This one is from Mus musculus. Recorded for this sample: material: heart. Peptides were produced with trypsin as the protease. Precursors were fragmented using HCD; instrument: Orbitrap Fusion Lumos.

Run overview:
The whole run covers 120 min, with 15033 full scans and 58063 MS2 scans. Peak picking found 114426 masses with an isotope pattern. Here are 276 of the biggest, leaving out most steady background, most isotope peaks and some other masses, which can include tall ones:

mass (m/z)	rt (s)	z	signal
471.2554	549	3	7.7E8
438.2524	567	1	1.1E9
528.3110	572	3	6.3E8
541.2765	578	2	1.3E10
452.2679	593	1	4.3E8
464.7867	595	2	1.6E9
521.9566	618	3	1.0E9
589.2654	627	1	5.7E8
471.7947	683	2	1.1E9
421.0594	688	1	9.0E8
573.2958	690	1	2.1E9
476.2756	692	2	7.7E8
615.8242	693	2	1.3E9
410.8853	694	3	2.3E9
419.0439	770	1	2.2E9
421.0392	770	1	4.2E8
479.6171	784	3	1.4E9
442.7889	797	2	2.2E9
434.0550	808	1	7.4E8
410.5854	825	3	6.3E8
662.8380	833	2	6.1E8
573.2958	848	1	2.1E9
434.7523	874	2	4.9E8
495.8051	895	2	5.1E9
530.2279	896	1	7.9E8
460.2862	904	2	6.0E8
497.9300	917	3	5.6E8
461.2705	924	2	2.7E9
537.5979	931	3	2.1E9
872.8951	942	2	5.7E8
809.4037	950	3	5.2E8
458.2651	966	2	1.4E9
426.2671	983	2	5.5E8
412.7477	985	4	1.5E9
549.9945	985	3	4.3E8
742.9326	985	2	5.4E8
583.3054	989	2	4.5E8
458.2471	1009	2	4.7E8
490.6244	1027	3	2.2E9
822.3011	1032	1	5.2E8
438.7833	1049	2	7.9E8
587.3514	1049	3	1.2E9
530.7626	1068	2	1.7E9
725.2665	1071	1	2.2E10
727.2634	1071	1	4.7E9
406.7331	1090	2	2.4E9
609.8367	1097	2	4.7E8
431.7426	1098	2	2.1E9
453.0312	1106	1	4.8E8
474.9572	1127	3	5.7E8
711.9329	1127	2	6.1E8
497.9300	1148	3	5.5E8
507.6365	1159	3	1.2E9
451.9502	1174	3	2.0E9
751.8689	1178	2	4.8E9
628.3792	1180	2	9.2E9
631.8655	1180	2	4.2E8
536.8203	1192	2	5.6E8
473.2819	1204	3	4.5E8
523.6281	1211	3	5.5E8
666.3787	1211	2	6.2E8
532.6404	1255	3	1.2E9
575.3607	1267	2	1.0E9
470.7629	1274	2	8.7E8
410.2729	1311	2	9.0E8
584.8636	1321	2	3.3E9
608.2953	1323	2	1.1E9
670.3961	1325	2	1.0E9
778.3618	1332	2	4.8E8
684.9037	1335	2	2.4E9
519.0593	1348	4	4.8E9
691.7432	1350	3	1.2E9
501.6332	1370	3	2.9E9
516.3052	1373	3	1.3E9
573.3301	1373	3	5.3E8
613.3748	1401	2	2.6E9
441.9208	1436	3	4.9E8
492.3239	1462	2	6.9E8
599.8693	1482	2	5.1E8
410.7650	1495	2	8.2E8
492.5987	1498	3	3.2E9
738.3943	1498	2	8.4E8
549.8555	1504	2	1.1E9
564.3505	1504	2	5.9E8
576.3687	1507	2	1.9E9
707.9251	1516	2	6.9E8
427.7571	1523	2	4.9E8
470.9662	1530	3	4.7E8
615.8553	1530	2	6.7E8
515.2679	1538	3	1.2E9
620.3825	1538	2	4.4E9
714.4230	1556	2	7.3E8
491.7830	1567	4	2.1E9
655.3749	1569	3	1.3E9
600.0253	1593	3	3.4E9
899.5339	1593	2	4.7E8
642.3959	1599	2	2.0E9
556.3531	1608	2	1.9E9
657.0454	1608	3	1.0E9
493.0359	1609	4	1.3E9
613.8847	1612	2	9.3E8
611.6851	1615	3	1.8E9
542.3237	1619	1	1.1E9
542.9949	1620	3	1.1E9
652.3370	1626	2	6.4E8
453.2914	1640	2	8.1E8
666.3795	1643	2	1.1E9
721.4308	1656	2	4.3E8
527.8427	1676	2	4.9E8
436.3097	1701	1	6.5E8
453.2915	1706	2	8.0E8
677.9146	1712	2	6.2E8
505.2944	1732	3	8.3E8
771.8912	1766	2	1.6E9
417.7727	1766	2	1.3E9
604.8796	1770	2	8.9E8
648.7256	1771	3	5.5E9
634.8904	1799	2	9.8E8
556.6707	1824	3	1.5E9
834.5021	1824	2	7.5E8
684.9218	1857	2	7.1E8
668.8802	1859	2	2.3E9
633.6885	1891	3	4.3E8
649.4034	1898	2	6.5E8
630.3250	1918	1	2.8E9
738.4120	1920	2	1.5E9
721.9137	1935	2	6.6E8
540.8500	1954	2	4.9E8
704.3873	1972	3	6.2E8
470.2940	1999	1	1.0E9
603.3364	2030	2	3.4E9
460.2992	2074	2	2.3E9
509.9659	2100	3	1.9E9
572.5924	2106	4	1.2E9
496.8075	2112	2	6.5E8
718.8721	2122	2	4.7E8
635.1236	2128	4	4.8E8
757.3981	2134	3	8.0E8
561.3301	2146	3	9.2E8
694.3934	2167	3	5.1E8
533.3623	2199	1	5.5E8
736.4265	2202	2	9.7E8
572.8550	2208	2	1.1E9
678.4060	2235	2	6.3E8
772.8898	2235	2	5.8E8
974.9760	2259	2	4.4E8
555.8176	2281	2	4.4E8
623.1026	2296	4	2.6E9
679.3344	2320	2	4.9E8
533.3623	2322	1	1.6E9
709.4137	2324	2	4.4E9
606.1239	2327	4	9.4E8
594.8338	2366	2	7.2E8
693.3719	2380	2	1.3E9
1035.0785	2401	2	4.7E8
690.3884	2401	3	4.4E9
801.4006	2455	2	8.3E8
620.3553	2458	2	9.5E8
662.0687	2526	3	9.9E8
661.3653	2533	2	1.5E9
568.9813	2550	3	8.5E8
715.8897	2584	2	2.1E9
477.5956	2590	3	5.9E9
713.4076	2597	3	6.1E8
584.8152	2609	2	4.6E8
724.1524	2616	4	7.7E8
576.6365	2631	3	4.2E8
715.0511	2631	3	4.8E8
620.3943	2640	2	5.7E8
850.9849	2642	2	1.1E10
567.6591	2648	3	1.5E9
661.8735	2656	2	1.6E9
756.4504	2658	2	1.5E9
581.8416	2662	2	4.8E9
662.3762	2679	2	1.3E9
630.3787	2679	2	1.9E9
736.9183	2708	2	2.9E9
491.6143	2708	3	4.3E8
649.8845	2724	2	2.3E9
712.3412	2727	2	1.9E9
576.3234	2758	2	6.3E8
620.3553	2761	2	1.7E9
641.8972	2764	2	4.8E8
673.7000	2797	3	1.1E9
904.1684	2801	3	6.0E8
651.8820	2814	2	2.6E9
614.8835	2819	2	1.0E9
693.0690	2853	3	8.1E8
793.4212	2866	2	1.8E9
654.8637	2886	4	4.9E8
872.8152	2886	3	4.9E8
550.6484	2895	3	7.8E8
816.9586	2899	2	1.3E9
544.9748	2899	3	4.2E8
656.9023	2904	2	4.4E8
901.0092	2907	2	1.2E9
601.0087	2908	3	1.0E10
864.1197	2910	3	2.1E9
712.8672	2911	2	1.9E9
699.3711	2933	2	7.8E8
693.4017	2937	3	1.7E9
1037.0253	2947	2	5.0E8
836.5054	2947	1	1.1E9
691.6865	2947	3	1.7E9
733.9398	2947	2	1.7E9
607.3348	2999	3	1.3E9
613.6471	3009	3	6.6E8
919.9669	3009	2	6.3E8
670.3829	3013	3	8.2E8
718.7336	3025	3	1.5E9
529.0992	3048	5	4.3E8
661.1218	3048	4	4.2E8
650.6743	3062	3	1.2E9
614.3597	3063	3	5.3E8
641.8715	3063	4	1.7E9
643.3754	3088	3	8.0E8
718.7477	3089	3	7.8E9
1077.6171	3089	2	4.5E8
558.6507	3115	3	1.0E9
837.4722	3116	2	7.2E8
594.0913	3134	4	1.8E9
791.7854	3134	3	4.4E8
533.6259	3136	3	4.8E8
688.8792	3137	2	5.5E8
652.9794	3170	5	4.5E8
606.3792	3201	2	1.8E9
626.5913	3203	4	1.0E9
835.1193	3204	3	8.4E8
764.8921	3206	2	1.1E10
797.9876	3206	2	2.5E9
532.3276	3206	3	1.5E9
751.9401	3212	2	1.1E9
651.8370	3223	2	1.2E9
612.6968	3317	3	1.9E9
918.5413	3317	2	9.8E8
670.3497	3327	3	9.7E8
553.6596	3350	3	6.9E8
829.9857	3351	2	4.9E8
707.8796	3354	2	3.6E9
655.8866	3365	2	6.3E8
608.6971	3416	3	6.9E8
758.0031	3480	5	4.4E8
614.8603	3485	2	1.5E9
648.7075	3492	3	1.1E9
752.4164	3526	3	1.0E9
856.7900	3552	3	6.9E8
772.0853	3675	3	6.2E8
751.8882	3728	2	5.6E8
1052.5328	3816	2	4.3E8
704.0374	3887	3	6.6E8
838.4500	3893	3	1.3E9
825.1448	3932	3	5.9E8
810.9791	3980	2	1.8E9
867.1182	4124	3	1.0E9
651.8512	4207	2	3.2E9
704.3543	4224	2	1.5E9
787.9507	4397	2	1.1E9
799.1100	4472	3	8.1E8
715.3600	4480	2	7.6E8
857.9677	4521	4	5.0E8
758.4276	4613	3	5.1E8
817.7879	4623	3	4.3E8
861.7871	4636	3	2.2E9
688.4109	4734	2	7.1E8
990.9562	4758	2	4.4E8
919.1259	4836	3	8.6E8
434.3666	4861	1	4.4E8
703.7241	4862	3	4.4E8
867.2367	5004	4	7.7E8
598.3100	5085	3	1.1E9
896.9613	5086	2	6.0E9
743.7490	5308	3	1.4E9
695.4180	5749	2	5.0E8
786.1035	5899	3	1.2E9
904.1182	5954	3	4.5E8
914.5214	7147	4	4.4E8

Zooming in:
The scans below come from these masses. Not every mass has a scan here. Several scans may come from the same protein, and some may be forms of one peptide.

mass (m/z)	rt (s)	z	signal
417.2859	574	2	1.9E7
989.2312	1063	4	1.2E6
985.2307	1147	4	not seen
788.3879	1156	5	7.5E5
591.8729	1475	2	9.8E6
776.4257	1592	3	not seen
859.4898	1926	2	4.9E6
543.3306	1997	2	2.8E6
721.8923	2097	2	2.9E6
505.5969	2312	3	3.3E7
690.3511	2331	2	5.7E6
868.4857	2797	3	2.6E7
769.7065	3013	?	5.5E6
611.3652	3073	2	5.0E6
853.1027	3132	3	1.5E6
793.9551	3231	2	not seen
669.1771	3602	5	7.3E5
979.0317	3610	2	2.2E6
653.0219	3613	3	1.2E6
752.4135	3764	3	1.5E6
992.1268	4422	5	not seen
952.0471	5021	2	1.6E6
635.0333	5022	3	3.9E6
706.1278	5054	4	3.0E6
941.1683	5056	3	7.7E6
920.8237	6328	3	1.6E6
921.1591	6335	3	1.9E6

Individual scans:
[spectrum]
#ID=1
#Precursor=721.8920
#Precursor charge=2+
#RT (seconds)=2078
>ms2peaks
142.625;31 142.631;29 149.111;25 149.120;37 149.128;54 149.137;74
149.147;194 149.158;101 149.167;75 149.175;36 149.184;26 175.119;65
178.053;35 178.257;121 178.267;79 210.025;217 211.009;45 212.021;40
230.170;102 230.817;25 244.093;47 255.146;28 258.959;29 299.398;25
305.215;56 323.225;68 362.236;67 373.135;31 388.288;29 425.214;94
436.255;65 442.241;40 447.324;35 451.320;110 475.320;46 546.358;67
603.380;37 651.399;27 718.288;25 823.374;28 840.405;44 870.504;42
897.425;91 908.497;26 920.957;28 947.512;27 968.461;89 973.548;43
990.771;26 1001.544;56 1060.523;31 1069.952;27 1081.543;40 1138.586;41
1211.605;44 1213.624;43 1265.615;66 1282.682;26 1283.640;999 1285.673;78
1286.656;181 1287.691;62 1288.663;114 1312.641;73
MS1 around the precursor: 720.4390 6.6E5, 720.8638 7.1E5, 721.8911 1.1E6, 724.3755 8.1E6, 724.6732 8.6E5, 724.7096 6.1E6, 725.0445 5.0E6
Sequence: (tmtpro)-GLAGPP(ox)GMP(ox)GPR
How sure: 65%
From: Collagen alpha-1(III) chain (Col3a1, P08121), if the peptide is right
Matched peaks: 175.119 [y1], 255.146 [y2-NH3], 305.215 [cleaved tag], 362.236 [b1], 425.214 [y4-NH3], 442.241 [y4], 447.324 [a2], 475.320 [b2], 546.358 [b3], 603.380 [b4], 823.374 [y8-NH3], 840.405 [y8], 870.504 [b7], 897.425 [y9], 968.461 [y10], 973.548 [a8], 1001.544 [b8], 1081.543 [y11]

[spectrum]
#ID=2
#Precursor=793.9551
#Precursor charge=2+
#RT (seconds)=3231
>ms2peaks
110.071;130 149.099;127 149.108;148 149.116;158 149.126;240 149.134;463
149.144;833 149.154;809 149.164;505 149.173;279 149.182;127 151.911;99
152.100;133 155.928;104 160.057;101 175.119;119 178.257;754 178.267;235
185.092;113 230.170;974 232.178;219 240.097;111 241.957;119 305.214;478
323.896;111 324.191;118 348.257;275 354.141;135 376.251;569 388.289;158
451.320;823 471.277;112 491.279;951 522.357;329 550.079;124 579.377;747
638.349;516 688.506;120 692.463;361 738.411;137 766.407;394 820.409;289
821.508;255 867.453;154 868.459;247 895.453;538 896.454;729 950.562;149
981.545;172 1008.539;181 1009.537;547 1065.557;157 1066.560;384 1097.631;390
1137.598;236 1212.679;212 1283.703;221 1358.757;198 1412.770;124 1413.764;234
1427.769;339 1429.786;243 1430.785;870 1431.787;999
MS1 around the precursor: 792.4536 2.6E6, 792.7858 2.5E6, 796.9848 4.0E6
Sequence: (tmtpro)-ADFQELGAK(tmtpro)
How sure: 99%
From: Multimerin-2 (Mmrn2, A6H6E2)
Matched peaks: 305.214 [cleaved tag], 348.257 [a1], 376.251 [b1], 451.320 [y1], 491.279 [b2], 522.357 [y2], 579.377 [y3], 638.349 [b3], 692.463 [y4], 738.411 [a4], 766.407 [b4], 821.508 [y5], 867.453 [a5], 895.453 [b5], 1008.539 [b6], 1065.557 [b7]

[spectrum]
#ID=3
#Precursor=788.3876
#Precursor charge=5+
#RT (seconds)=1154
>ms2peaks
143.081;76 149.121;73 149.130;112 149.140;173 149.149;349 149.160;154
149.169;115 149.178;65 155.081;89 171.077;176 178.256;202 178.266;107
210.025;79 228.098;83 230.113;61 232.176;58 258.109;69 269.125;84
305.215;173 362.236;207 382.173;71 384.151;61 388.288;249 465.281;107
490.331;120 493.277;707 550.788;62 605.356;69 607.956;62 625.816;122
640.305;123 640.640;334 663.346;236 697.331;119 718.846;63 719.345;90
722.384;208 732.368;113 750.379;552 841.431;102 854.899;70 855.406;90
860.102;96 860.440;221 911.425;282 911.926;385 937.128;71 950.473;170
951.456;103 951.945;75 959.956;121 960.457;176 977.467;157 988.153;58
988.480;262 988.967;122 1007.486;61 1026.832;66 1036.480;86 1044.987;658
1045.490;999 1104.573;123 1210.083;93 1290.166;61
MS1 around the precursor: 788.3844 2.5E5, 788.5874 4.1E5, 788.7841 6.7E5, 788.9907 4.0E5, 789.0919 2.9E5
Sequence: (tmtpro)-GMP(ox)GSP(ox)GGPGNDGK(tmtpro)P(ox)GPP(ox)GSQGESGRP(ox)GPP(ox)GPSGPR
How sure: 30%
From: Collagen alpha-1(III) chain (Col3a1, P08121), if the peptide is right
Matched peaks: 143.081 [int(P(ox)G-CO)], 155.081 [int(GP)], 171.077 [int(P(ox)G)], 228.098 [int(P(ox)GG)], 258.109 [int(P(ox)GS)], 269.125 [int(PGN)], 305.215 [cleaved tag], 362.236 [b1], 382.173 [int(P(ox)GGPG)], 384.151 [int(PGND)], 465.281 [a2], 490.331 [int(GK(tmtpro))], 493.277 [b2], 605.356 [int(DGK(tmtpro))], 607.956 [y19+++], 625.816 [y13++], 640.305 [y20+++], 663.346 [b4], 718.846 [y15++], 719.345 [y15++ M+1], 722.384 [a5], 732.368 [b5-H2O], 750.379 [b5], 854.899 [y18++], 855.406 [y18++ M+1], 860.102 [y24+++], 860.440 [y24+++ M+1], 911.425 [y19++], 911.926 [y19++ M+1], 950.473 [y10], 959.956 [y20++], 960.457 [y20++ M+1], 977.467 [b8], 1036.480 [y22-NH3++], 1044.987 [y22++], 1045.490 [y22++ M+1]

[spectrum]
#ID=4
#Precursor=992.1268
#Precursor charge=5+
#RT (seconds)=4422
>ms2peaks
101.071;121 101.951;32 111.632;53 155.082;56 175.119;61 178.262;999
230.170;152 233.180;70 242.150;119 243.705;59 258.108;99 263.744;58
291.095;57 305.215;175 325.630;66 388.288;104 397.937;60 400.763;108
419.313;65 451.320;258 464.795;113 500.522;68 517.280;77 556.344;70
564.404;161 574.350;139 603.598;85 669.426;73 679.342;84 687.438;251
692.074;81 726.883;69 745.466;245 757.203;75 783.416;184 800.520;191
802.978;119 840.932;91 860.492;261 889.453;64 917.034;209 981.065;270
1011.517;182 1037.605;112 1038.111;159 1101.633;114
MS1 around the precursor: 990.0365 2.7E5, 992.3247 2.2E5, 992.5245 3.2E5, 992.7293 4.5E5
Sequence: not identified

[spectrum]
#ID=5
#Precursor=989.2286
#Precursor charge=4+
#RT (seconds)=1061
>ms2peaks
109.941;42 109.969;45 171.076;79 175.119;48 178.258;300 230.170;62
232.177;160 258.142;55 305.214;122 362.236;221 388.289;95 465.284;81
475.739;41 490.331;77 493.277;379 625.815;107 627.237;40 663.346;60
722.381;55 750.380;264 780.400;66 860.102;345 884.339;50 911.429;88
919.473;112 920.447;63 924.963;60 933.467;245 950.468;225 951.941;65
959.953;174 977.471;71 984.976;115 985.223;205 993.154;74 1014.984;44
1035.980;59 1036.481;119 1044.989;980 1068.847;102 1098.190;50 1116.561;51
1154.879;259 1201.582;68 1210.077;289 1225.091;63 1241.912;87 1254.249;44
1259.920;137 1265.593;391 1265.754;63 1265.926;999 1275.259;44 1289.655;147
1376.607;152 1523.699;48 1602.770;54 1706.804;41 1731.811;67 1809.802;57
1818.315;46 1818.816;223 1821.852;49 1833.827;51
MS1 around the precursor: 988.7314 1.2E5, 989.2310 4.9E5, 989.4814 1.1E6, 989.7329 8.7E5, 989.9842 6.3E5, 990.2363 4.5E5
Sequence: (tmtpro)-GMP(ox)GSP(ox)GGP(ox)GNDGK(tmtpro)P(ox)GPP(ox)GSQGESGRP(ox)GPP(ox)GPSGPR
How sure: 40%
From: Collagen alpha-1(III) chain (Col3a1, P08121), if the peptide is right
Matched peaks: 171.076 [int(P(ox)G)], 175.119 [y1], 305.214 [cleaved tag], 362.236 [b1], 465.284 [a2], 475.739 [y10++], 490.331 [int(GK(tmtpro))], 493.277 [b2], 625.815 [y13++], 663.346 [b4], 722.381 [a5], 750.380 [b5], 780.400 [y8], 860.102 [y24+++], 911.429 [y19++], 920.447 [b7], 924.963 [b14-NH3++], 933.467 [b14++], 950.468 [y10], 959.953 [y20++], 977.471 [b8], 984.976 [p-NH3++++], 985.223 [p-NH3++++ M+1], 993.154 [y28+++], 1035.980 [y22-H2O++], 1036.481 [y22-NH3++], 1044.989 [y22++], 1068.847 [y31+++], 1289.655 [y24++], 1376.607 [b12], 1602.770 [y31++], 1821.852 [y19]

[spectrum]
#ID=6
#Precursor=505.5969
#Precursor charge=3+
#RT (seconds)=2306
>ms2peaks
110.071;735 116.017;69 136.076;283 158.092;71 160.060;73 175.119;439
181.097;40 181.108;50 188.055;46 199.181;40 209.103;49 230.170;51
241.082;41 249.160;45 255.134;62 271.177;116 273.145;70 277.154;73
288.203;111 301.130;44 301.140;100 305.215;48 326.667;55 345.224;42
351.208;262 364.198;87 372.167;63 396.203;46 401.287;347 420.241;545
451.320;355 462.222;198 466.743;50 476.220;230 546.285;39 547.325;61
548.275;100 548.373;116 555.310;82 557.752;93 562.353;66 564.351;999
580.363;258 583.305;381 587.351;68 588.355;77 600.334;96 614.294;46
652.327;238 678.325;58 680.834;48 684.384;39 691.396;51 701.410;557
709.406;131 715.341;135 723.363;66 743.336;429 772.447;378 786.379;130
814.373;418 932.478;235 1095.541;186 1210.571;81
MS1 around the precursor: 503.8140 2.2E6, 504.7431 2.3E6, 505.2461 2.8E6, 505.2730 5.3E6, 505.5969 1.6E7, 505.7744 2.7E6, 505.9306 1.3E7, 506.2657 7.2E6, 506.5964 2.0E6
Sequence: (tmtpro)-DYC(cam)AHYLIR
How sure: 99%
From: NADH dehydrogenase [ubiquinone] 1 beta subcomplex subunit 7 (Ndufb7, Q9CR61)
Matched peaks: 110.071 [imm. H], 136.076 [imm. Y], 158.092 [y1-NH3], 175.119 [y1], 181.108 [int(AH-CO)], 209.103 [int(AH)], 249.160 [int(YL-CO)], 271.177 [y2-NH3], 277.154 [int(YL)], 288.203 [y2], 301.130 [int(HY)], 305.215 [cleaved tag], 351.208 [y5++], 372.167 [int(AHY)], 401.287 [y3], 420.241 [b1], 466.743 [y7++], 476.220 [b5++], 547.325 [y4-NH3], 548.275 [y8++], 555.310 [a2], 557.752 [b6++], 564.351 [y4], 583.305 [b2], 614.294 [b7++], 684.384 [y5-NH3], 701.410 [y5], 715.341 [a3], 743.336 [b3], 772.447 [y6], 786.379 [a4], 814.373 [b4], 932.478 [y7], 1095.541 [y8]

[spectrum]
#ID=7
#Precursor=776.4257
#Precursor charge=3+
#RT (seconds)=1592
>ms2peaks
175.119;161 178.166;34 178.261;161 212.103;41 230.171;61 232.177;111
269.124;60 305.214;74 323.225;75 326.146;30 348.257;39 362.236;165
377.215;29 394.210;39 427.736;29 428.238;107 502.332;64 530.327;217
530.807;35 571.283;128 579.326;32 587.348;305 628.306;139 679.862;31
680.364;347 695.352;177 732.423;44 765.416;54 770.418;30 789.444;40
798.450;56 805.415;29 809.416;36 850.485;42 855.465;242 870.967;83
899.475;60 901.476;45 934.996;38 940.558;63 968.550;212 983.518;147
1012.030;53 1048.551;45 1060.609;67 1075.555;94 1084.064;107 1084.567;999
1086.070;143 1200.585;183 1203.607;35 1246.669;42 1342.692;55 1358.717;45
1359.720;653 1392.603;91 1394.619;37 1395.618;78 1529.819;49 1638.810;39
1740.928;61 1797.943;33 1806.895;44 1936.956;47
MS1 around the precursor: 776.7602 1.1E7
Sequence: (tmtpro)-GPAGPNGIP(ox)GEK(tmtpro)GPP(ox)GER
How sure: 70%
From: Collagen alpha-1(III) chain (Col3a1, P08121), if the peptide is right
Matched peaks: 175.119 [y1], 212.103 [int(PN)], 269.124 [int(GPN)], 305.214 [cleaved tag], 326.146 [int(GPNG)], 362.236 [b1], 502.332 [a3], 530.327 [b3], 530.807 [y7++], 571.283 [y5], 587.348 [b4], 628.306 [y6], 680.364 [y10++], 732.423 [int(P(ox)GEK(tmtpro))], 765.416 [y12++], 770.418 [p-H2O+++], 789.444 [int(P(ox)GEK(tmtpro)G)], 798.450 [b6], 850.485 [b12++], 855.465 [b7], 870.967 [y14++], 899.475 [y15++], 934.996 [y16++], 940.558 [a8], 968.550 [b8], 983.518 [y17++], 1060.609 [y7], 1246.669 [y9], 1342.692 [y10-NH3], 1359.720 [y10], 1529.819 [y12], 1740.928 [y14], 1797.943 [y15]

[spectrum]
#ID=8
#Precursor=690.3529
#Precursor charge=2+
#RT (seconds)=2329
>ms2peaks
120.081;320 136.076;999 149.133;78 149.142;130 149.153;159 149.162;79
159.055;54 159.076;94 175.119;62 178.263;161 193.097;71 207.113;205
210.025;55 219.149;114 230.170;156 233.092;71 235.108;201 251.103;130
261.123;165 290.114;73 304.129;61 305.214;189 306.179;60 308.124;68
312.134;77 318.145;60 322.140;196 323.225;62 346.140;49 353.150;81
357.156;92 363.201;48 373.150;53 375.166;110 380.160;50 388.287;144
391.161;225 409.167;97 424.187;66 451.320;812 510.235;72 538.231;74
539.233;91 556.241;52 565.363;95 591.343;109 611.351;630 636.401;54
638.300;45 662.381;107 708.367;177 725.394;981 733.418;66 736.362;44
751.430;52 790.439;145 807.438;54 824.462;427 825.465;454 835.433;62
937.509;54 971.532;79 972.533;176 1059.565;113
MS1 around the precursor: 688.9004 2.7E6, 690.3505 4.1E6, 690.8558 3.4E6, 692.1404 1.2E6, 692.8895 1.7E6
Sequence: TGYSFVNC(cam)K(tmtpro)
How sure: 99%
From: Elongation factor Ts, mitochondrial (Tsfm, Q9CZR8)
Matched peaks: 120.081 [imm. F], 136.076 [imm. Y], 159.076 [b2], 207.113 [int(SF-CO)], 233.092 [int(YS-H2O)], 235.108 [int(SF)], 251.103 [int(YS)], 290.114 [int(GYS-H2O)], 304.129 [b3-H2O], 305.214 [cleaved tag], 308.124 [int(GYS)], 322.140 [b3], 391.161 [b4-H2O], 409.167 [b4], 451.320 [y1], 538.231 [b5-H2O], 556.241 [b5], 611.351 [y2], 708.367 [y3-NH3], 725.394 [y3], 807.438 [y4-NH3], 824.462 [y4], 825.465 [y4 M+1], 971.532 [y5]

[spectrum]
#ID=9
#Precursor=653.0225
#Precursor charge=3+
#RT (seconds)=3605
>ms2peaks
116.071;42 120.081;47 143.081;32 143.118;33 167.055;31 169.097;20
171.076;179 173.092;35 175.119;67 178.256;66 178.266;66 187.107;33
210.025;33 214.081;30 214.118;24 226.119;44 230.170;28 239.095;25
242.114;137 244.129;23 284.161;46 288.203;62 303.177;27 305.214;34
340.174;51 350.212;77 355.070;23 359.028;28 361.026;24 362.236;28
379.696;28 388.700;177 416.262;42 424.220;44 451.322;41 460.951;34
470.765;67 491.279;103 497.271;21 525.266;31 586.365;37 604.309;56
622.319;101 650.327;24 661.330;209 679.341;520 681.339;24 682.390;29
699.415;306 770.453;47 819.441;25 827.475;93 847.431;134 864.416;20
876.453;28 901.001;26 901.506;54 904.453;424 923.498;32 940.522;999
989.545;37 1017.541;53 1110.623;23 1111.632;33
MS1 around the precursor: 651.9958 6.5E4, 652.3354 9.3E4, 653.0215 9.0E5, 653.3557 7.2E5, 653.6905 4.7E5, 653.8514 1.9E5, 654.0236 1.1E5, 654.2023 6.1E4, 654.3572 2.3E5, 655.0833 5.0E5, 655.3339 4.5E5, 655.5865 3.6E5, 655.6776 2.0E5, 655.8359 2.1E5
Sequence: (tmtpro)-GEMGPAGIP(ox)GAP(ox)GLIGAR
How sure: 90%
From: Collagen alpha-1(III) chain (Col3a1, P08121)
Matched peaks: 143.081 [int(P(ox)G-CO)], 169.097 [int(PA)], 171.076 [int(P(ox)G)], 175.119 [y1], 226.119 [int(GPA)], 242.114 [int(P(ox)GA)], 284.161 [int(GIP(ox))], 303.177 [y3], 305.214 [cleaved tag], 350.212 [y7++], 362.236 [b1], 416.262 [y4], 470.765 [y10++], 491.279 [b2], 525.266 [int(P(ox)GAP(ox)GL)], 586.365 [y6], 604.309 [b3-H2O], 622.319 [b3], 661.330 [b4-H2O], 679.341 [b4], 682.390 [y7-NH3], 699.415 [y7], 770.453 [y8], 819.441 [a6], 827.475 [y9], 847.431 [b6], 876.453 [a7], 904.453 [b7], 923.498 [y10-NH3], 940.522 [y10], 989.545 [a8], 1017.541 [b8], 1110.623 [y12]

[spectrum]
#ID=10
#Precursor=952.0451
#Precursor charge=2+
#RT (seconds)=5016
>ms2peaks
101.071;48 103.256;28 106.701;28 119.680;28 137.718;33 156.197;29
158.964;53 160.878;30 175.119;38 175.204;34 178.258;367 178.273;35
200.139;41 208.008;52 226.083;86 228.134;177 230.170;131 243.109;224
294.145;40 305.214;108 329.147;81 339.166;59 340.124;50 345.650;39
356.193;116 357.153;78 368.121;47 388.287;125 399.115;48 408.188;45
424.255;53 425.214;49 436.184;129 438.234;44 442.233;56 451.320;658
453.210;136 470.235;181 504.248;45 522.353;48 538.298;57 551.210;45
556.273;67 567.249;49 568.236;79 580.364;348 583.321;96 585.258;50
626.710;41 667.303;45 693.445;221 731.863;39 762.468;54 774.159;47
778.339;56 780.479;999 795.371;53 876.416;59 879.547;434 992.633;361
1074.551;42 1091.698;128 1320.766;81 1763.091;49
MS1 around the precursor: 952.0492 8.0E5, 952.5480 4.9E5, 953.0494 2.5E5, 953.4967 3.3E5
Sequence: LNQNLNDVLVSLEK(tmtpro)
How sure: 99%
From: Myc box-dependent-interacting protein 1 (Bin1, O08539)
Matched peaks: 101.071 [imm. Q], 200.139 [a2], 228.134 [b2], 243.109 [int(NQ)], 305.214 [cleaved tag], 329.147 [int(NDV)], 339.166 [b3-NH3], 356.193 [b3], 357.153 [int(NQN)], 442.233 [int(LNDV)], 451.320 [y1], 453.210 [b4-NH3], 470.235 [b4], 580.364 [y2], 583.321 [b5], 693.445 [y3], 762.468 [y4-H2O], 780.479 [y4], 879.547 [y5], 992.633 [y6], 1091.698 [y7], 1320.766 [y9]

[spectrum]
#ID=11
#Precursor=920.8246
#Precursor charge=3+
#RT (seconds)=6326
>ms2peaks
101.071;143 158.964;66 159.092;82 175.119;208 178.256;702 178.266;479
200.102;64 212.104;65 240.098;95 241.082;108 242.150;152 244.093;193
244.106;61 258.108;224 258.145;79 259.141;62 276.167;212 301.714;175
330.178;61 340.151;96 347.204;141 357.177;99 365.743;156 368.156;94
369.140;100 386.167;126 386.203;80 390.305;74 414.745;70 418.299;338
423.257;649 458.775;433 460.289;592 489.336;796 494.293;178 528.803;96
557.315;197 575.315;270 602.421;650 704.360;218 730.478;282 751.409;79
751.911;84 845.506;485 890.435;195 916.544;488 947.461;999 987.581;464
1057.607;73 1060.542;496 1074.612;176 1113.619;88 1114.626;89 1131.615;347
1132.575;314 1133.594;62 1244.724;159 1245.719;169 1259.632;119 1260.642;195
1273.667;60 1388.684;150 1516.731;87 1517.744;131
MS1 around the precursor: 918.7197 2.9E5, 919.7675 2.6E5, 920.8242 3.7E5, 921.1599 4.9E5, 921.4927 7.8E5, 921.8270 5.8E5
Sequence: (tmtpro)-LALQDAASGLQEQAIGWEDLATR
How sure: 99%
From: Multimerin-2 (Mmrn2, A6H6E2)
Matched peaks: 101.071 [imm. Q], 159.092 [imm. W], 175.119 [y1], 200.102 [int(QA)], 240.098 [int(QE-H2O)], 242.150 [int(LQ)], 244.093 [int(QD)], 244.106 [int(GW)], 258.108 [int(QE)], 258.145 [int(SGL)], 259.141 [y2-NH3], 276.167 [y2], 330.178 [y3-NH3], 347.204 [y3], 357.177 [int(LQD)], 368.156 [int(QEQ-H2O)], 386.167 [int(QEQ)], 386.203 [int(SGLQ)], 390.305 [a1], 418.299 [b1], 460.289 [y4], 489.336 [b2], 575.315 [y5], 602.421 [b3], 704.360 [y6], 730.478 [b4], 845.506 [b5], 890.435 [y7], 916.544 [b6], 947.461 [y8], 987.581 [b7], 1060.542 [y9], 1074.612 [b8], 1113.619 [b9-H2O], 1114.626 [b9-H2O M+1], 1244.724 [b10], 1245.719 [b10 M+1], 1259.632 [y11], 1388.684 [y12], 1516.731 [y13], 1517.744 [y13 M+1]

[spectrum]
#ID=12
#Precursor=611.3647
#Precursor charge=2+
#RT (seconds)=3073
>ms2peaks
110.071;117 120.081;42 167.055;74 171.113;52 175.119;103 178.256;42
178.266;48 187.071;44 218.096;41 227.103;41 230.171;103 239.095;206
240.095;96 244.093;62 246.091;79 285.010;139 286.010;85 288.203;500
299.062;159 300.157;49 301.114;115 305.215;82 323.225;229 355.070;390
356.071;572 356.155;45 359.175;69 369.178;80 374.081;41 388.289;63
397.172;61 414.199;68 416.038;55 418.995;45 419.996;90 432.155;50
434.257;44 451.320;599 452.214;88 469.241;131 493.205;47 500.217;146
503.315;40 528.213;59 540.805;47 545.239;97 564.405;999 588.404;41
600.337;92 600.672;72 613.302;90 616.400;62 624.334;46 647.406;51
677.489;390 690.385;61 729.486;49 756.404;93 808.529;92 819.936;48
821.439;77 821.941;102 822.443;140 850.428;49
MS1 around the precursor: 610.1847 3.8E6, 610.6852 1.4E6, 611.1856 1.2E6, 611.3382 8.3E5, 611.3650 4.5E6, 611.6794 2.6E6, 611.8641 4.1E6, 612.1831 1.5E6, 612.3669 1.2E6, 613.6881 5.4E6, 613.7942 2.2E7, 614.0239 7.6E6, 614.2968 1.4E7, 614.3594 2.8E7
Sequence: LGENMILK(tmtpro)
How sure: 99%
From: Elongation factor Ts, mitochondrial (Tsfm, Q9CZR8)
Matched peaks: 171.113 [b2], 300.157 [b3], 301.114 [int(GEN)], 305.215 [cleaved tag], 359.175 [int(NMI)], 397.172 [b4-NH3], 414.199 [b4], 432.155 [int(GENM)], 451.320 [y1], 528.213 [b5-NH3], 545.239 [b5], 564.405 [y2], 677.489 [y3], 808.529 [y4]

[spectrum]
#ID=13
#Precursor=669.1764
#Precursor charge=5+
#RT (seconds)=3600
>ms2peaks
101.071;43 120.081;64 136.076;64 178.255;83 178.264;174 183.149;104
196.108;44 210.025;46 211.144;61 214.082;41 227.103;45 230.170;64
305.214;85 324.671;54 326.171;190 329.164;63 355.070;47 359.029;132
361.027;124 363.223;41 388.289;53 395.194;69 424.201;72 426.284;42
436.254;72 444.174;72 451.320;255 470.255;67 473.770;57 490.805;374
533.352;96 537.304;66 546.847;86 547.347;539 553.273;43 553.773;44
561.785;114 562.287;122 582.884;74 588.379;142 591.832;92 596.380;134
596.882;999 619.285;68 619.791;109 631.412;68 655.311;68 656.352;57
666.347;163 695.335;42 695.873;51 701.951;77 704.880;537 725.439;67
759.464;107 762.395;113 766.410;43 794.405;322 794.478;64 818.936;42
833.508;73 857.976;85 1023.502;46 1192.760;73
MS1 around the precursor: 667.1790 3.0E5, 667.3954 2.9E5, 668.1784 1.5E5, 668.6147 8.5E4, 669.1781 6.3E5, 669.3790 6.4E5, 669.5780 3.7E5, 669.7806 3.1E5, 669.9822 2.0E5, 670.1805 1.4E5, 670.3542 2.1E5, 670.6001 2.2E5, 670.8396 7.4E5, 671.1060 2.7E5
Sequence: (tmtpro)-K(tmtpro)NEIVPIDSTLDPETLQDHHK(tmtpro)
How sure: 99%
From: Nesprin-1 (Syne1, Q6ZWR6)
Matched peaks: 101.071 [imm. Q], 183.149 [int(PI-CO)], 211.144 [int(PI)], 227.103 [int(PE)], 305.214 [cleaved tag], 326.171 [int(PID)], 363.223 [y3++], 426.284 [b2++], 451.320 [y1], 470.255 [y9+++], 490.805 [b3++], 547.347 [b4++], 588.379 [y2], 591.832 [y7++], 596.882 [b5++], 656.352 [y8++], 695.873 [y9-H2O++], 701.951 [b7++], 704.880 [y9++], 725.439 [y3], 759.464 [b8++], 762.395 [y10++], 818.936 [y11++], 1192.760 [b5]

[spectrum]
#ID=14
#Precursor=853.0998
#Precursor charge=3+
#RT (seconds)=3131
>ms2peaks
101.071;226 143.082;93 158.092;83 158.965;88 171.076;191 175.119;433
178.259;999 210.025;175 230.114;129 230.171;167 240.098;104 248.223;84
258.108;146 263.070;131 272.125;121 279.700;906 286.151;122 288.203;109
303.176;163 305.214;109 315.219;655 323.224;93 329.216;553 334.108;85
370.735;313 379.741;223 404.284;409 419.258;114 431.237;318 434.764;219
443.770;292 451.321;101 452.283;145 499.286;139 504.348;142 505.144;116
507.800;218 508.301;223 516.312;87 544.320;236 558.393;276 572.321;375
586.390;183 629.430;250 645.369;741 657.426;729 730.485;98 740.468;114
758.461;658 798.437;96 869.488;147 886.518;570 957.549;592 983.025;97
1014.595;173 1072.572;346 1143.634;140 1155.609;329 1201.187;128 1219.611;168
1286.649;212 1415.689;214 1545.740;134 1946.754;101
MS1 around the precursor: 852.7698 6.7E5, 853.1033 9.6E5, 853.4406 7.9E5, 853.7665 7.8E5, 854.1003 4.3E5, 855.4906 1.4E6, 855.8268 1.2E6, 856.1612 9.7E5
Sequence: (tmtpro)-VM(ox)VATQQEMM(ox)DAQLTLQQR
How sure: 65%
Close rivals: (tmtpro)-VMVATQQEM(ox)M(ox)DAQLTLQQR (confidence 30%)
From: NADH dehydrogenase [ubiquinone] 1 beta subcomplex subunit 7 (Ndufb7, Q9CR61)
Matched peaks under the best match: 101.071 [imm. Q], 158.092 [y1-NH3], 175.119 [y1], 286.151 [y2-NH3], 303.176 [y2], 305.214 [cleaved tag], 334.108 [int(M(ox)DA)], 404.284 [b1], 431.237 [y3], 544.320 [y4], 586.390 [b3-CH4SO], 645.369 [y5], 657.426 [b4-CH4SO], 869.488 [y7-NH3], 886.518 [y7], 957.549 [y8], 1014.595 [b7-CH4SO], 1072.572 [y9], 1143.634 [b8-CH4SO], 1155.609 [y10-CH4SO], 1219.611 [y10], 1286.649 [y11-CH4SO], 1415.689 [y12-CH4SO]

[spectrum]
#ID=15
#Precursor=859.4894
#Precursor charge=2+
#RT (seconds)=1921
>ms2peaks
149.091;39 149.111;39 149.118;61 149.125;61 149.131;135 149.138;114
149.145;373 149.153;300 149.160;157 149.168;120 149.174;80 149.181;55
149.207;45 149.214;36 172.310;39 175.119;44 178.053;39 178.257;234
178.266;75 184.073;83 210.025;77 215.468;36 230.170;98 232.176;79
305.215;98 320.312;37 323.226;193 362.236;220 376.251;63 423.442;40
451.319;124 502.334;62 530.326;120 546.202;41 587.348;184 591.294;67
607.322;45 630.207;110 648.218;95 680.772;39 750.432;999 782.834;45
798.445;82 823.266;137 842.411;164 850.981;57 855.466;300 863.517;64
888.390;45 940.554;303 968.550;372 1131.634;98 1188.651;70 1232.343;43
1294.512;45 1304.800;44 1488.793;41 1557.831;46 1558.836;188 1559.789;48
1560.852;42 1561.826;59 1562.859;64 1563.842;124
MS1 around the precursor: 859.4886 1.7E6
Sequence: (tmtpro)-GPAGPNGIP(ox)GEK(tmtpro)
How sure: 70%
From: Collagen alpha-1(III) chain (Col3a1, P08121), if the peptide is right
Matched peaks: 305.215 [cleaved tag], 362.236 [b1], 451.319 [y1], 502.334 [a3], 530.326 [b3], 587.348 [b4], 750.432 [y4], 798.445 [b6], 850.981 [p-NH3++], 855.466 [b7], 863.517 [y5], 940.554 [a8], 968.550 [b8], 1131.634 [y8], 1188.651 [y9]

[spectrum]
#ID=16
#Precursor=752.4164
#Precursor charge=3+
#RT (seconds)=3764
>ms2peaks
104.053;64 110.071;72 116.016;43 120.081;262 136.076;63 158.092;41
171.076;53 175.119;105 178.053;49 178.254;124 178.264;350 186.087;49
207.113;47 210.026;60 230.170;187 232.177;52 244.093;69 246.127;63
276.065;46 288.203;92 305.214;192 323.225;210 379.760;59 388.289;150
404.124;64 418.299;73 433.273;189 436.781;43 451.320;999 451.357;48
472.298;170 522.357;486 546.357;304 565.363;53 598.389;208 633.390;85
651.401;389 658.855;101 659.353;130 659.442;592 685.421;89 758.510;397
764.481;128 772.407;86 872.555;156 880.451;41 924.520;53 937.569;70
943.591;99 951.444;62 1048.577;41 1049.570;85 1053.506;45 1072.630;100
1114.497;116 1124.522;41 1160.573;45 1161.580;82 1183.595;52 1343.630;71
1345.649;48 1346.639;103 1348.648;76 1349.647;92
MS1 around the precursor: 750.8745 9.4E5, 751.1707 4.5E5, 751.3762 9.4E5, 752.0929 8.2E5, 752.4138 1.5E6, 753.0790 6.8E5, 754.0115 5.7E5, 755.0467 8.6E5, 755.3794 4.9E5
Sequence: (tmtpro)-QLLVNAEGSDC(cam)LEAK(tmtpro)
How sure: 99%
From: Nesprin-1 (Syne1, Q6ZWR6)
Matched peaks: 158.092 [int(NA-CO)], 186.087 [int(NA)], 276.065 [int(DC(cam))], 305.214 [cleaved tag], 433.273 [b1], 451.320 [y1], 522.357 [y2], 546.357 [b2], 633.390 [y3-H2O], 651.401 [y3], 659.442 [b3], 758.510 [b4], 764.481 [y4], 872.555 [b5], 924.520 [y5], 943.591 [b6], 1072.630 [b7], 1183.595 [y8]

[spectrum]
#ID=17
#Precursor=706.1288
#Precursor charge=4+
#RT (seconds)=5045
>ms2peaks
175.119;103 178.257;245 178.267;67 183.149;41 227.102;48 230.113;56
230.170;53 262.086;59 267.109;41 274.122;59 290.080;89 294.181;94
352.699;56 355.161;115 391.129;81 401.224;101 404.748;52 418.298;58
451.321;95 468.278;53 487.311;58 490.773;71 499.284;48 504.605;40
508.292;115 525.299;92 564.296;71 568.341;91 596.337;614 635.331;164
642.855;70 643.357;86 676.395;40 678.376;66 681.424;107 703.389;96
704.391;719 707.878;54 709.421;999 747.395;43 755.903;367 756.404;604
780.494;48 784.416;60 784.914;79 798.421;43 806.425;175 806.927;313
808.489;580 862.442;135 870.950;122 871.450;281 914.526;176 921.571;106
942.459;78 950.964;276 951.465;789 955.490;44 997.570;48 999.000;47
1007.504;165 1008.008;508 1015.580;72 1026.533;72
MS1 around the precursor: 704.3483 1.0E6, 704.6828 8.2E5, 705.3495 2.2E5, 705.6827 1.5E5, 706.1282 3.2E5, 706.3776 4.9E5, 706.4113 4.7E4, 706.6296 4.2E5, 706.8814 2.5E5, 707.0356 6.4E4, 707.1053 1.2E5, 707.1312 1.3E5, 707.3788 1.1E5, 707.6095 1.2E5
Sequence: (tmtpro)-YGALVIC(cam)ETPEQIANLEEVGRR
How sure: 99%
From: Elongation factor Ts, mitochondrial (Tsfm, Q9CZR8)
Matched peaks: 175.119 [y1], 227.102 [int(PE)], 262.086 [int(C(cam)E-CO)], 274.122 [int(IC(cam))], 290.080 [int(C(cam)E)], 355.161 [int(PEQ)], 391.129 [int(C(cam)ET)], 468.278 [b1], 487.311 [y4], 525.299 [b2], 568.341 [a3], 596.337 [b3], 642.855 [y11++], 643.357 [y11++ M+1], 681.424 [a4], 709.421 [b4], 747.395 [y13-NH3++], 755.903 [y13++], 756.404 [y13++ M+1], 780.494 [a5], 806.425 [y14++], 806.927 [y14++ M+1], 808.489 [b5], 862.442 [y15-NH3++], 870.950 [y15++], 921.571 [b6], 942.459 [y16-NH3++], 950.964 [y16++], 955.490 [y8-NH3], 999.000 [y17-NH3++], 1007.504 [y17++], 1026.533 [y9-NH3]

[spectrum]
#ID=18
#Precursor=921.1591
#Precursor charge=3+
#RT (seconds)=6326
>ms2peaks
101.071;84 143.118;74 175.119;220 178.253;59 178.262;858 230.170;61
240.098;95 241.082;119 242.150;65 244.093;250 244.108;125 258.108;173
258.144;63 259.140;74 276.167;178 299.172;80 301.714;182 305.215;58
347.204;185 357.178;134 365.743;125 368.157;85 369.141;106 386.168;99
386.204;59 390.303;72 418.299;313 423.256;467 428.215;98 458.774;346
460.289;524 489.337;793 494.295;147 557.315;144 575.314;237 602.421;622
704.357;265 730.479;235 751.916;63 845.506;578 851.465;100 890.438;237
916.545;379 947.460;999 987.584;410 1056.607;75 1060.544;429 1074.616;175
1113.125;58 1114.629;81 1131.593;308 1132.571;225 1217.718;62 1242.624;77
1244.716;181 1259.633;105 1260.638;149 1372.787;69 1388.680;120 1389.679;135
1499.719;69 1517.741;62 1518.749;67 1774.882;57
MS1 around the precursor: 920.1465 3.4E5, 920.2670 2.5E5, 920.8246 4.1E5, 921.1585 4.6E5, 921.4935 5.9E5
Sequence: (tmtpro)-LALQDAASGLQEQAIGWEDLATR picked at isotope +1
How sure: 98%
From: Multimerin-2 (Mmrn2, A6H6E2)
Matched peaks: 101.071 [imm. Q], 175.119 [y1], 240.098 [int(QE-H2O)], 242.150 [int(LQ)], 244.093 [int(QD)], 244.108 [int(GW)], 258.108 [int(QE)], 258.144 [int(SGL)], 259.140 [y2-NH3], 276.167 [y2], 299.172 [int(GLQ)], 305.215 [cleaved tag], 347.204 [y3], 357.178 [int(LQD)], 368.157 [int(QEQ-H2O)], 386.168 [int(QEQ)], 386.204 [int(SGLQ)], 390.303 [a1], 418.299 [b1], 428.215 [int(ALQD)], 460.289 [y4], 489.337 [b2], 575.314 [y5], 602.421 [b3], 704.357 [y6], 730.479 [b4], 845.506 [b5], 890.438 [y7], 916.545 [b6], 947.460 [y8], 987.584 [b7], 1056.607 [b8-H2O], 1060.544 [y9], 1074.616 [b8], 1242.624 [y11-NH3], 1244.716 [b10], 1259.633 [y11], 1260.638 [y11 M+1], 1372.787 [b11], 1388.680 [y12], 1389.679 [y12 M+1], 1499.719 [y13-NH3]

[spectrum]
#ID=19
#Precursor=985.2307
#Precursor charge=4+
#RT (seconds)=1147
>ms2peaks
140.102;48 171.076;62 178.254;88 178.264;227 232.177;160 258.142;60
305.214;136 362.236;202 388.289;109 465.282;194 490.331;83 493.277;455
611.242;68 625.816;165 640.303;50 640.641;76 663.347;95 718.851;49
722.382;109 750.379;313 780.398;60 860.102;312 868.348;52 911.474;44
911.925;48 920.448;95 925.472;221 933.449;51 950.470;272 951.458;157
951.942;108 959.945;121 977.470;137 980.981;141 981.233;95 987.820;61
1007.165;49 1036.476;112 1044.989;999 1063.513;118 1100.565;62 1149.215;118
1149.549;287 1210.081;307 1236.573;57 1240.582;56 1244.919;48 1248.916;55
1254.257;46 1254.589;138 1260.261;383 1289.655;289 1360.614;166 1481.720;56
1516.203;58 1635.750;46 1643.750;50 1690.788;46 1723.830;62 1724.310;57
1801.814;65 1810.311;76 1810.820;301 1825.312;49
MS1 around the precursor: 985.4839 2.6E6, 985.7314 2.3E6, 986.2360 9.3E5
Sequence: (tmtpro)-GMP(ox)GSP(ox)GGPGNDGK(tmtpro)P(ox)GPP(ox)GSQGESGRP(ox)GP(ox)PGPSGPR
How sure: 20%
Close rivals: (tmtpro)-GMP(ox)GSP(ox)GGPGNDGK(tmtpro)P(ox)GP(ox)PGSQGESGRP(ox)GPP(ox)GPSGPR (confidence 15%)
From: Collagen alpha-1(III) chain (Col3a1, P08121), if the peptide is right
Matched peaks under the best match: 171.076 [int(P(ox)G)], 305.214 [cleaved tag], 362.236 [b1], 465.282 [a2], 490.331 [int(GK(tmtpro))], 493.277 [b2], 625.816 [y13++], 640.303 [y20+++], 640.641 [y20+++ M+1], 663.347 [b4], 718.851 [y15++], 722.382 [a5], 750.379 [b5], 780.398 [y8], 860.102 [y24+++], 920.448 [b7], 925.472 [b14++], 933.449 [y10-NH3], 950.470 [y10], 977.470 [b8], 980.981 [p-NH3++++], 981.233 [p-NH3++++ M+1], 987.820 [y28+++], 1036.476 [y22-NH3++], 1044.989 [y22++], 1063.513 [y31+++], 1149.215 [y34+++], 1149.549 [y34+++ M+1], 1289.655 [y24++], 1360.614 [b12], 1690.788 [y18-H2O]

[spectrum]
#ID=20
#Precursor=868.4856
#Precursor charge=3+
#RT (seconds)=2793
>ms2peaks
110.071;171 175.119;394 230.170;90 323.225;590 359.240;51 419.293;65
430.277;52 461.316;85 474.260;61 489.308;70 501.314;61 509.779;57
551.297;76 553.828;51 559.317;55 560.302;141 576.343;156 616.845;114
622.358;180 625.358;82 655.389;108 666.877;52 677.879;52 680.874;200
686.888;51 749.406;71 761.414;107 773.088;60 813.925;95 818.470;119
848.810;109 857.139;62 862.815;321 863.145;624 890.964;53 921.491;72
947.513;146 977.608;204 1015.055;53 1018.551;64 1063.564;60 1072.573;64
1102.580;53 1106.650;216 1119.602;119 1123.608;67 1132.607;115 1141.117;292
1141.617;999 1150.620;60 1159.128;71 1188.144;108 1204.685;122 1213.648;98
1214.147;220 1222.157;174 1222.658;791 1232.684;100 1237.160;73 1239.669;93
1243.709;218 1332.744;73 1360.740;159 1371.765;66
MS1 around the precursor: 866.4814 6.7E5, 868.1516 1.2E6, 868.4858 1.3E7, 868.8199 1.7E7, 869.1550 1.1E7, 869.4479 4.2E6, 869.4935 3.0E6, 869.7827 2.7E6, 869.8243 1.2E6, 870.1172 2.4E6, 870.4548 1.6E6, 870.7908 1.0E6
Sequence: unidentified

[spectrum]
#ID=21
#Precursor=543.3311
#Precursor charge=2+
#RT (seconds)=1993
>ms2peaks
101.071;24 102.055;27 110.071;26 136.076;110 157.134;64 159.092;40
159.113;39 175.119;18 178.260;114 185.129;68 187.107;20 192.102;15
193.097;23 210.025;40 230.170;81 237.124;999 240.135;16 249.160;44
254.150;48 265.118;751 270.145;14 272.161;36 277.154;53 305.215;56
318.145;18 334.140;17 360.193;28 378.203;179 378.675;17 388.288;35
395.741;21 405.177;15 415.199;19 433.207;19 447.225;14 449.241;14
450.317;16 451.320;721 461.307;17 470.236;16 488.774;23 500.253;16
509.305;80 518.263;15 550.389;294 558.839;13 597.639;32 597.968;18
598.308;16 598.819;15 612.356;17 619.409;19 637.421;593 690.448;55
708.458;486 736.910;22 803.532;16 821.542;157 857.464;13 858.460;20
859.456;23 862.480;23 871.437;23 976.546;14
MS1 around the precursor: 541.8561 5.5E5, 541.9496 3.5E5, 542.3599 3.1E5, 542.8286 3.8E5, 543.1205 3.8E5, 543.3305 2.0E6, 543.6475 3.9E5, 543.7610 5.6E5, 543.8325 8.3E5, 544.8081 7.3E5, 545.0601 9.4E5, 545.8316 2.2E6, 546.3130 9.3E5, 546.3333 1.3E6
Sequence: TYLASVK(tmtpro)
How sure: 98%
From: Myc box-dependent-interacting protein 1 (Bin1, O08539)
Matched peaks: 136.076 [imm. Y], 157.134 [int(LA-CO)], 159.113 [int(SV-CO)], 185.129 [int(LA)], 187.107 [int(SV)], 237.124 [a2], 249.160 [int(YL-CO)], 254.150 [int(LAS-H2O)], 265.118 [b2], 272.161 [int(LAS)], 277.154 [int(YL)], 305.215 [cleaved tag], 360.193 [b3-H2O], 378.203 [b3], 449.241 [b4], 451.320 [y1], 518.263 [b5-H2O], 550.389 [y2], 619.409 [y3-H2O], 637.421 [y3], 690.448 [y4-H2O], 708.458 [y4], 803.532 [y5-H2O], 821.542 [y5]

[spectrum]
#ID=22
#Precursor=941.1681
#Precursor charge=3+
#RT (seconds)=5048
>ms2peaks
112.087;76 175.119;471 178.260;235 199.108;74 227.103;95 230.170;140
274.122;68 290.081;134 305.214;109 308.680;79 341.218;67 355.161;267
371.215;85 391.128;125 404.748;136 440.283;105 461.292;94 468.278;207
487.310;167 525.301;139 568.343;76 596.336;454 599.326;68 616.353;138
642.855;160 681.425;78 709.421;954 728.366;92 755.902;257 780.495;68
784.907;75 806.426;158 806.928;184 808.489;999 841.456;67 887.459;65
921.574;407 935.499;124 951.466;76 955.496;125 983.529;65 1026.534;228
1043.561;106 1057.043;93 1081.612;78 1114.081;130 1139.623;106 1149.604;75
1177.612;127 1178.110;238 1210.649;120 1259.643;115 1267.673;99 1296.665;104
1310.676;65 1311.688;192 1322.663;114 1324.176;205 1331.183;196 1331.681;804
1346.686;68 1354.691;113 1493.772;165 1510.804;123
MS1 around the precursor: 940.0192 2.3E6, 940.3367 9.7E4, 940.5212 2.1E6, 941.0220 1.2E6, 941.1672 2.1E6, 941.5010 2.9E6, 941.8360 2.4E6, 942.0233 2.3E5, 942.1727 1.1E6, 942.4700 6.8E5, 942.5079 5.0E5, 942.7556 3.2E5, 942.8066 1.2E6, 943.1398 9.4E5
Same neutral mass as scan 17, in a different charge state and at about the same time. The peaks in common include that scan's b4, b5, b6, y1, y4, y11++, y13++ and y14++.
Sequence: (tmtpro)-YGALVIC(cam)ETPEQIANLEEVGRR
How sure: 99%
From: Elongation factor Ts, mitochondrial (Tsfm, Q9CZR8)
Matched peaks: 112.087 [imm. R-NH3], 175.119 [y1], 199.108 [int(TP)], 227.103 [int(PE)], 274.122 [int(IC(cam))], 290.081 [int(C(cam)E)], 305.214 [cleaved tag], 308.680 [y5++], 341.218 [int(GALV)], 355.161 [int(PEQ)], 371.215 [y3-NH3], 391.128 [int(C(cam)ET)], 440.283 [a1], 468.278 [b1], 487.310 [y4], 525.301 [b2], 568.343 [a3], 596.336 [b3], 599.326 [y5-NH3], 616.353 [y5], 642.855 [y11++], 681.425 [a4], 709.421 [b4], 728.366 [y6-NH3], 755.902 [y13++], 780.495 [a5], 806.426 [y14++], 806.928 [y14++ M+1], 808.489 [b5], 841.456 [y7-NH3], 921.574 [b6], 935.499 [p-NH3+++], 955.496 [y8-NH3], 1026.534 [y9-NH3], 1043.561 [y9], 1057.043 [y18++], 1081.612 [b7], 1139.623 [y10-NH3], 1177.612 [y21++], 1178.110 [y21++ M+1], 1210.649 [b8], 1267.673 [y11-NH3], 1311.688 [b9], 1493.772 [y13-NH3], 1510.804 [y13]

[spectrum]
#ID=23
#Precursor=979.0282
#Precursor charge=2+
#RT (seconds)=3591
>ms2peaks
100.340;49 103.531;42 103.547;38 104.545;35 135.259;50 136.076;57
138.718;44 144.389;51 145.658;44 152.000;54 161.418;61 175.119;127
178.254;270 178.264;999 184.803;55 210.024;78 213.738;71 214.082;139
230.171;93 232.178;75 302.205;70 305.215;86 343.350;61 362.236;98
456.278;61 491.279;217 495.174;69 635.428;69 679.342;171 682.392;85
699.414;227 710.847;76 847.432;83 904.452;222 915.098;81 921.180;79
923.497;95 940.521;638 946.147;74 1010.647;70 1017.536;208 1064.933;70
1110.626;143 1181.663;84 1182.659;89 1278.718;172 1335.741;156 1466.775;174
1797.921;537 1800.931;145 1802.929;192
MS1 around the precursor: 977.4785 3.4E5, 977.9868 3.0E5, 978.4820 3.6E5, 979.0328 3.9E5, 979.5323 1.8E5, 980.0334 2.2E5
Same neutral mass as scan 9, at another charge and at about the same time. The peaks in common include that scan's b4, b6, b7, b8, y1, y7, y10 and y12.
Sequence: (tmtpro)-GEMGPAGIP(ox)GAP(ox)GLIGAR
How sure: 70%
From: Collagen alpha-1(III) chain (Col3a1, P08121), if the peptide is right
Matched peaks: 175.119 [y1], 305.215 [cleaved tag], 362.236 [b1], 491.279 [b2], 679.342 [b4], 682.392 [y7-NH3], 699.414 [y7], 847.432 [b6], 904.452 [b7], 923.497 [y10-NH3], 940.521 [y10], 1017.536 [b8], 1110.626 [y12], 1181.663 [y13], 1182.659 [y13 M+1], 1278.718 [y14], 1335.741 [y15], 1466.775 [y16]

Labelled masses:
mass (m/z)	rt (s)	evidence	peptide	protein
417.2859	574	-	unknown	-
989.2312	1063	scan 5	(tmtpro)-GMP(ox)GSP(ox)GGP(ox)GNDGK(tmtpro)P(ox)GPP(ox)GSQGESGRP(ox)GPP(ox)GPSGPR (only a guess)	Col3a1, if the peptide is right
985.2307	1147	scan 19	(tmtpro)-GMP(ox)GSP(ox)GGPGNDGK(tmtpro)P(ox)GPP(ox)GSQGESGRP(ox)GP(ox)PGPSGPR (only a guess)	Col3a1, if the peptide is right
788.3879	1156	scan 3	(tmtpro)-GMP(ox)GSP(ox)GGPGNDGK(tmtpro)P(ox)GPP(ox)GSQGESGRP(ox)GPP(ox)GPSGPR (only a guess)	Col3a1, if the peptide is right
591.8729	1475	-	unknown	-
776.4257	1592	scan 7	(tmtpro)-GPAGPNGIP(ox)GEK(tmtpro)GPP(ox)GER (uncertain)	Col3a1, if the peptide is right
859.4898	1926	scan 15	(tmtpro)-GPAGPNGIP(ox)GEK(tmtpro) (uncertain)	Col3a1, if the peptide is right
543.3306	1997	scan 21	TYLASVK(tmtpro)	Bin1
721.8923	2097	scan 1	(tmtpro)-GLAGPP(ox)GMP(ox)GPR (uncertain)	Col3a1, if the peptide is right
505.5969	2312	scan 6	(tmtpro)-DYC(cam)AHYLIR	Ndufb7
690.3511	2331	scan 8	TGYSFVNC(cam)K(tmtpro)	Tsfm
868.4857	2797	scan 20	unknown	-
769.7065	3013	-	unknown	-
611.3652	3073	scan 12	LGENMILK(tmtpro)	Tsfm
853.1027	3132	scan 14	(tmtpro)-VM(ox)VATQQEMM(ox)DAQLTLQQR (site uncertain)	Ndufb7
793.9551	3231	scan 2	(tmtpro)-ADFQELGAK(tmtpro)	Mmrn2
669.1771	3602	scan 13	(tmtpro)-K(tmtpro)NEIVPIDSTLDPETLQDHHK(tmtpro)	Syne1
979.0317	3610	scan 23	(tmtpro)-GEMGPAGIP(ox)GAP(ox)GLIGAR (uncertain)	Col3a1, if the peptide is right
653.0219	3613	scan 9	(tmtpro)-GEMGPAGIP(ox)GAP(ox)GLIGAR	Col3a1
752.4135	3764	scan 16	(tmtpro)-QLLVNAEGSDC(cam)LEAK(tmtpro)	Syne1
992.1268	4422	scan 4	unknown	-
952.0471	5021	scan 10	LNQNLNDVLVSLEK(tmtpro)	Bin1
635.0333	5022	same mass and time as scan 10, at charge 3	LNQNLNDVLVSLEK(tmtpro)	Bin1
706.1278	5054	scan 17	(tmtpro)-YGALVIC(cam)ETPEQIANLEEVGRR	Tsfm
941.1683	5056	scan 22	(tmtpro)-YGALVIC(cam)ETPEQIANLEEVGRR	Tsfm
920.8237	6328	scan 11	(tmtpro)-LALQDAASGLQEQAIGWEDLATR	Mmrn2
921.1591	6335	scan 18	(tmtpro)-LALQDAASGLQEQAIGWEDLATR picked at isotope +1	Mmrn2

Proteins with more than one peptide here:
- Scans 2, 11 and 18: 2 peptides of Multimerin-2 (Mmrn2, A6H6E2). These scans cover residues 284-292 and 639-661 of its 943 residues.
- Scans 6 and 14: 2 peptides of NADH dehydrogenase [ubiquinone] 1 beta subcomplex subunit 7 (Ndufb7, Q9CR61). These scans cover residues 38-65 of its 137 residues.
- Scans 8, 12, 17 and 22: 3 peptides of Elongation factor Ts, mitochondrial (Tsfm, Q9CZR8). These scans cover residues 56-64, 192-199 and 233-254 of its 324 residues.
- Scans 10 and 21: 2 peptides of Myc box-dependent-interacting protein 1 (Bin1, O08539). These scans cover residues 67-73 and 259-272 of its 588 residues.
- Scans 13 and 16: 2 peptides of Nesprin-1 (Syne1, Q6ZWR6). These scans cover residues 8575-8595 and 8620-8634 of its 8799 residues.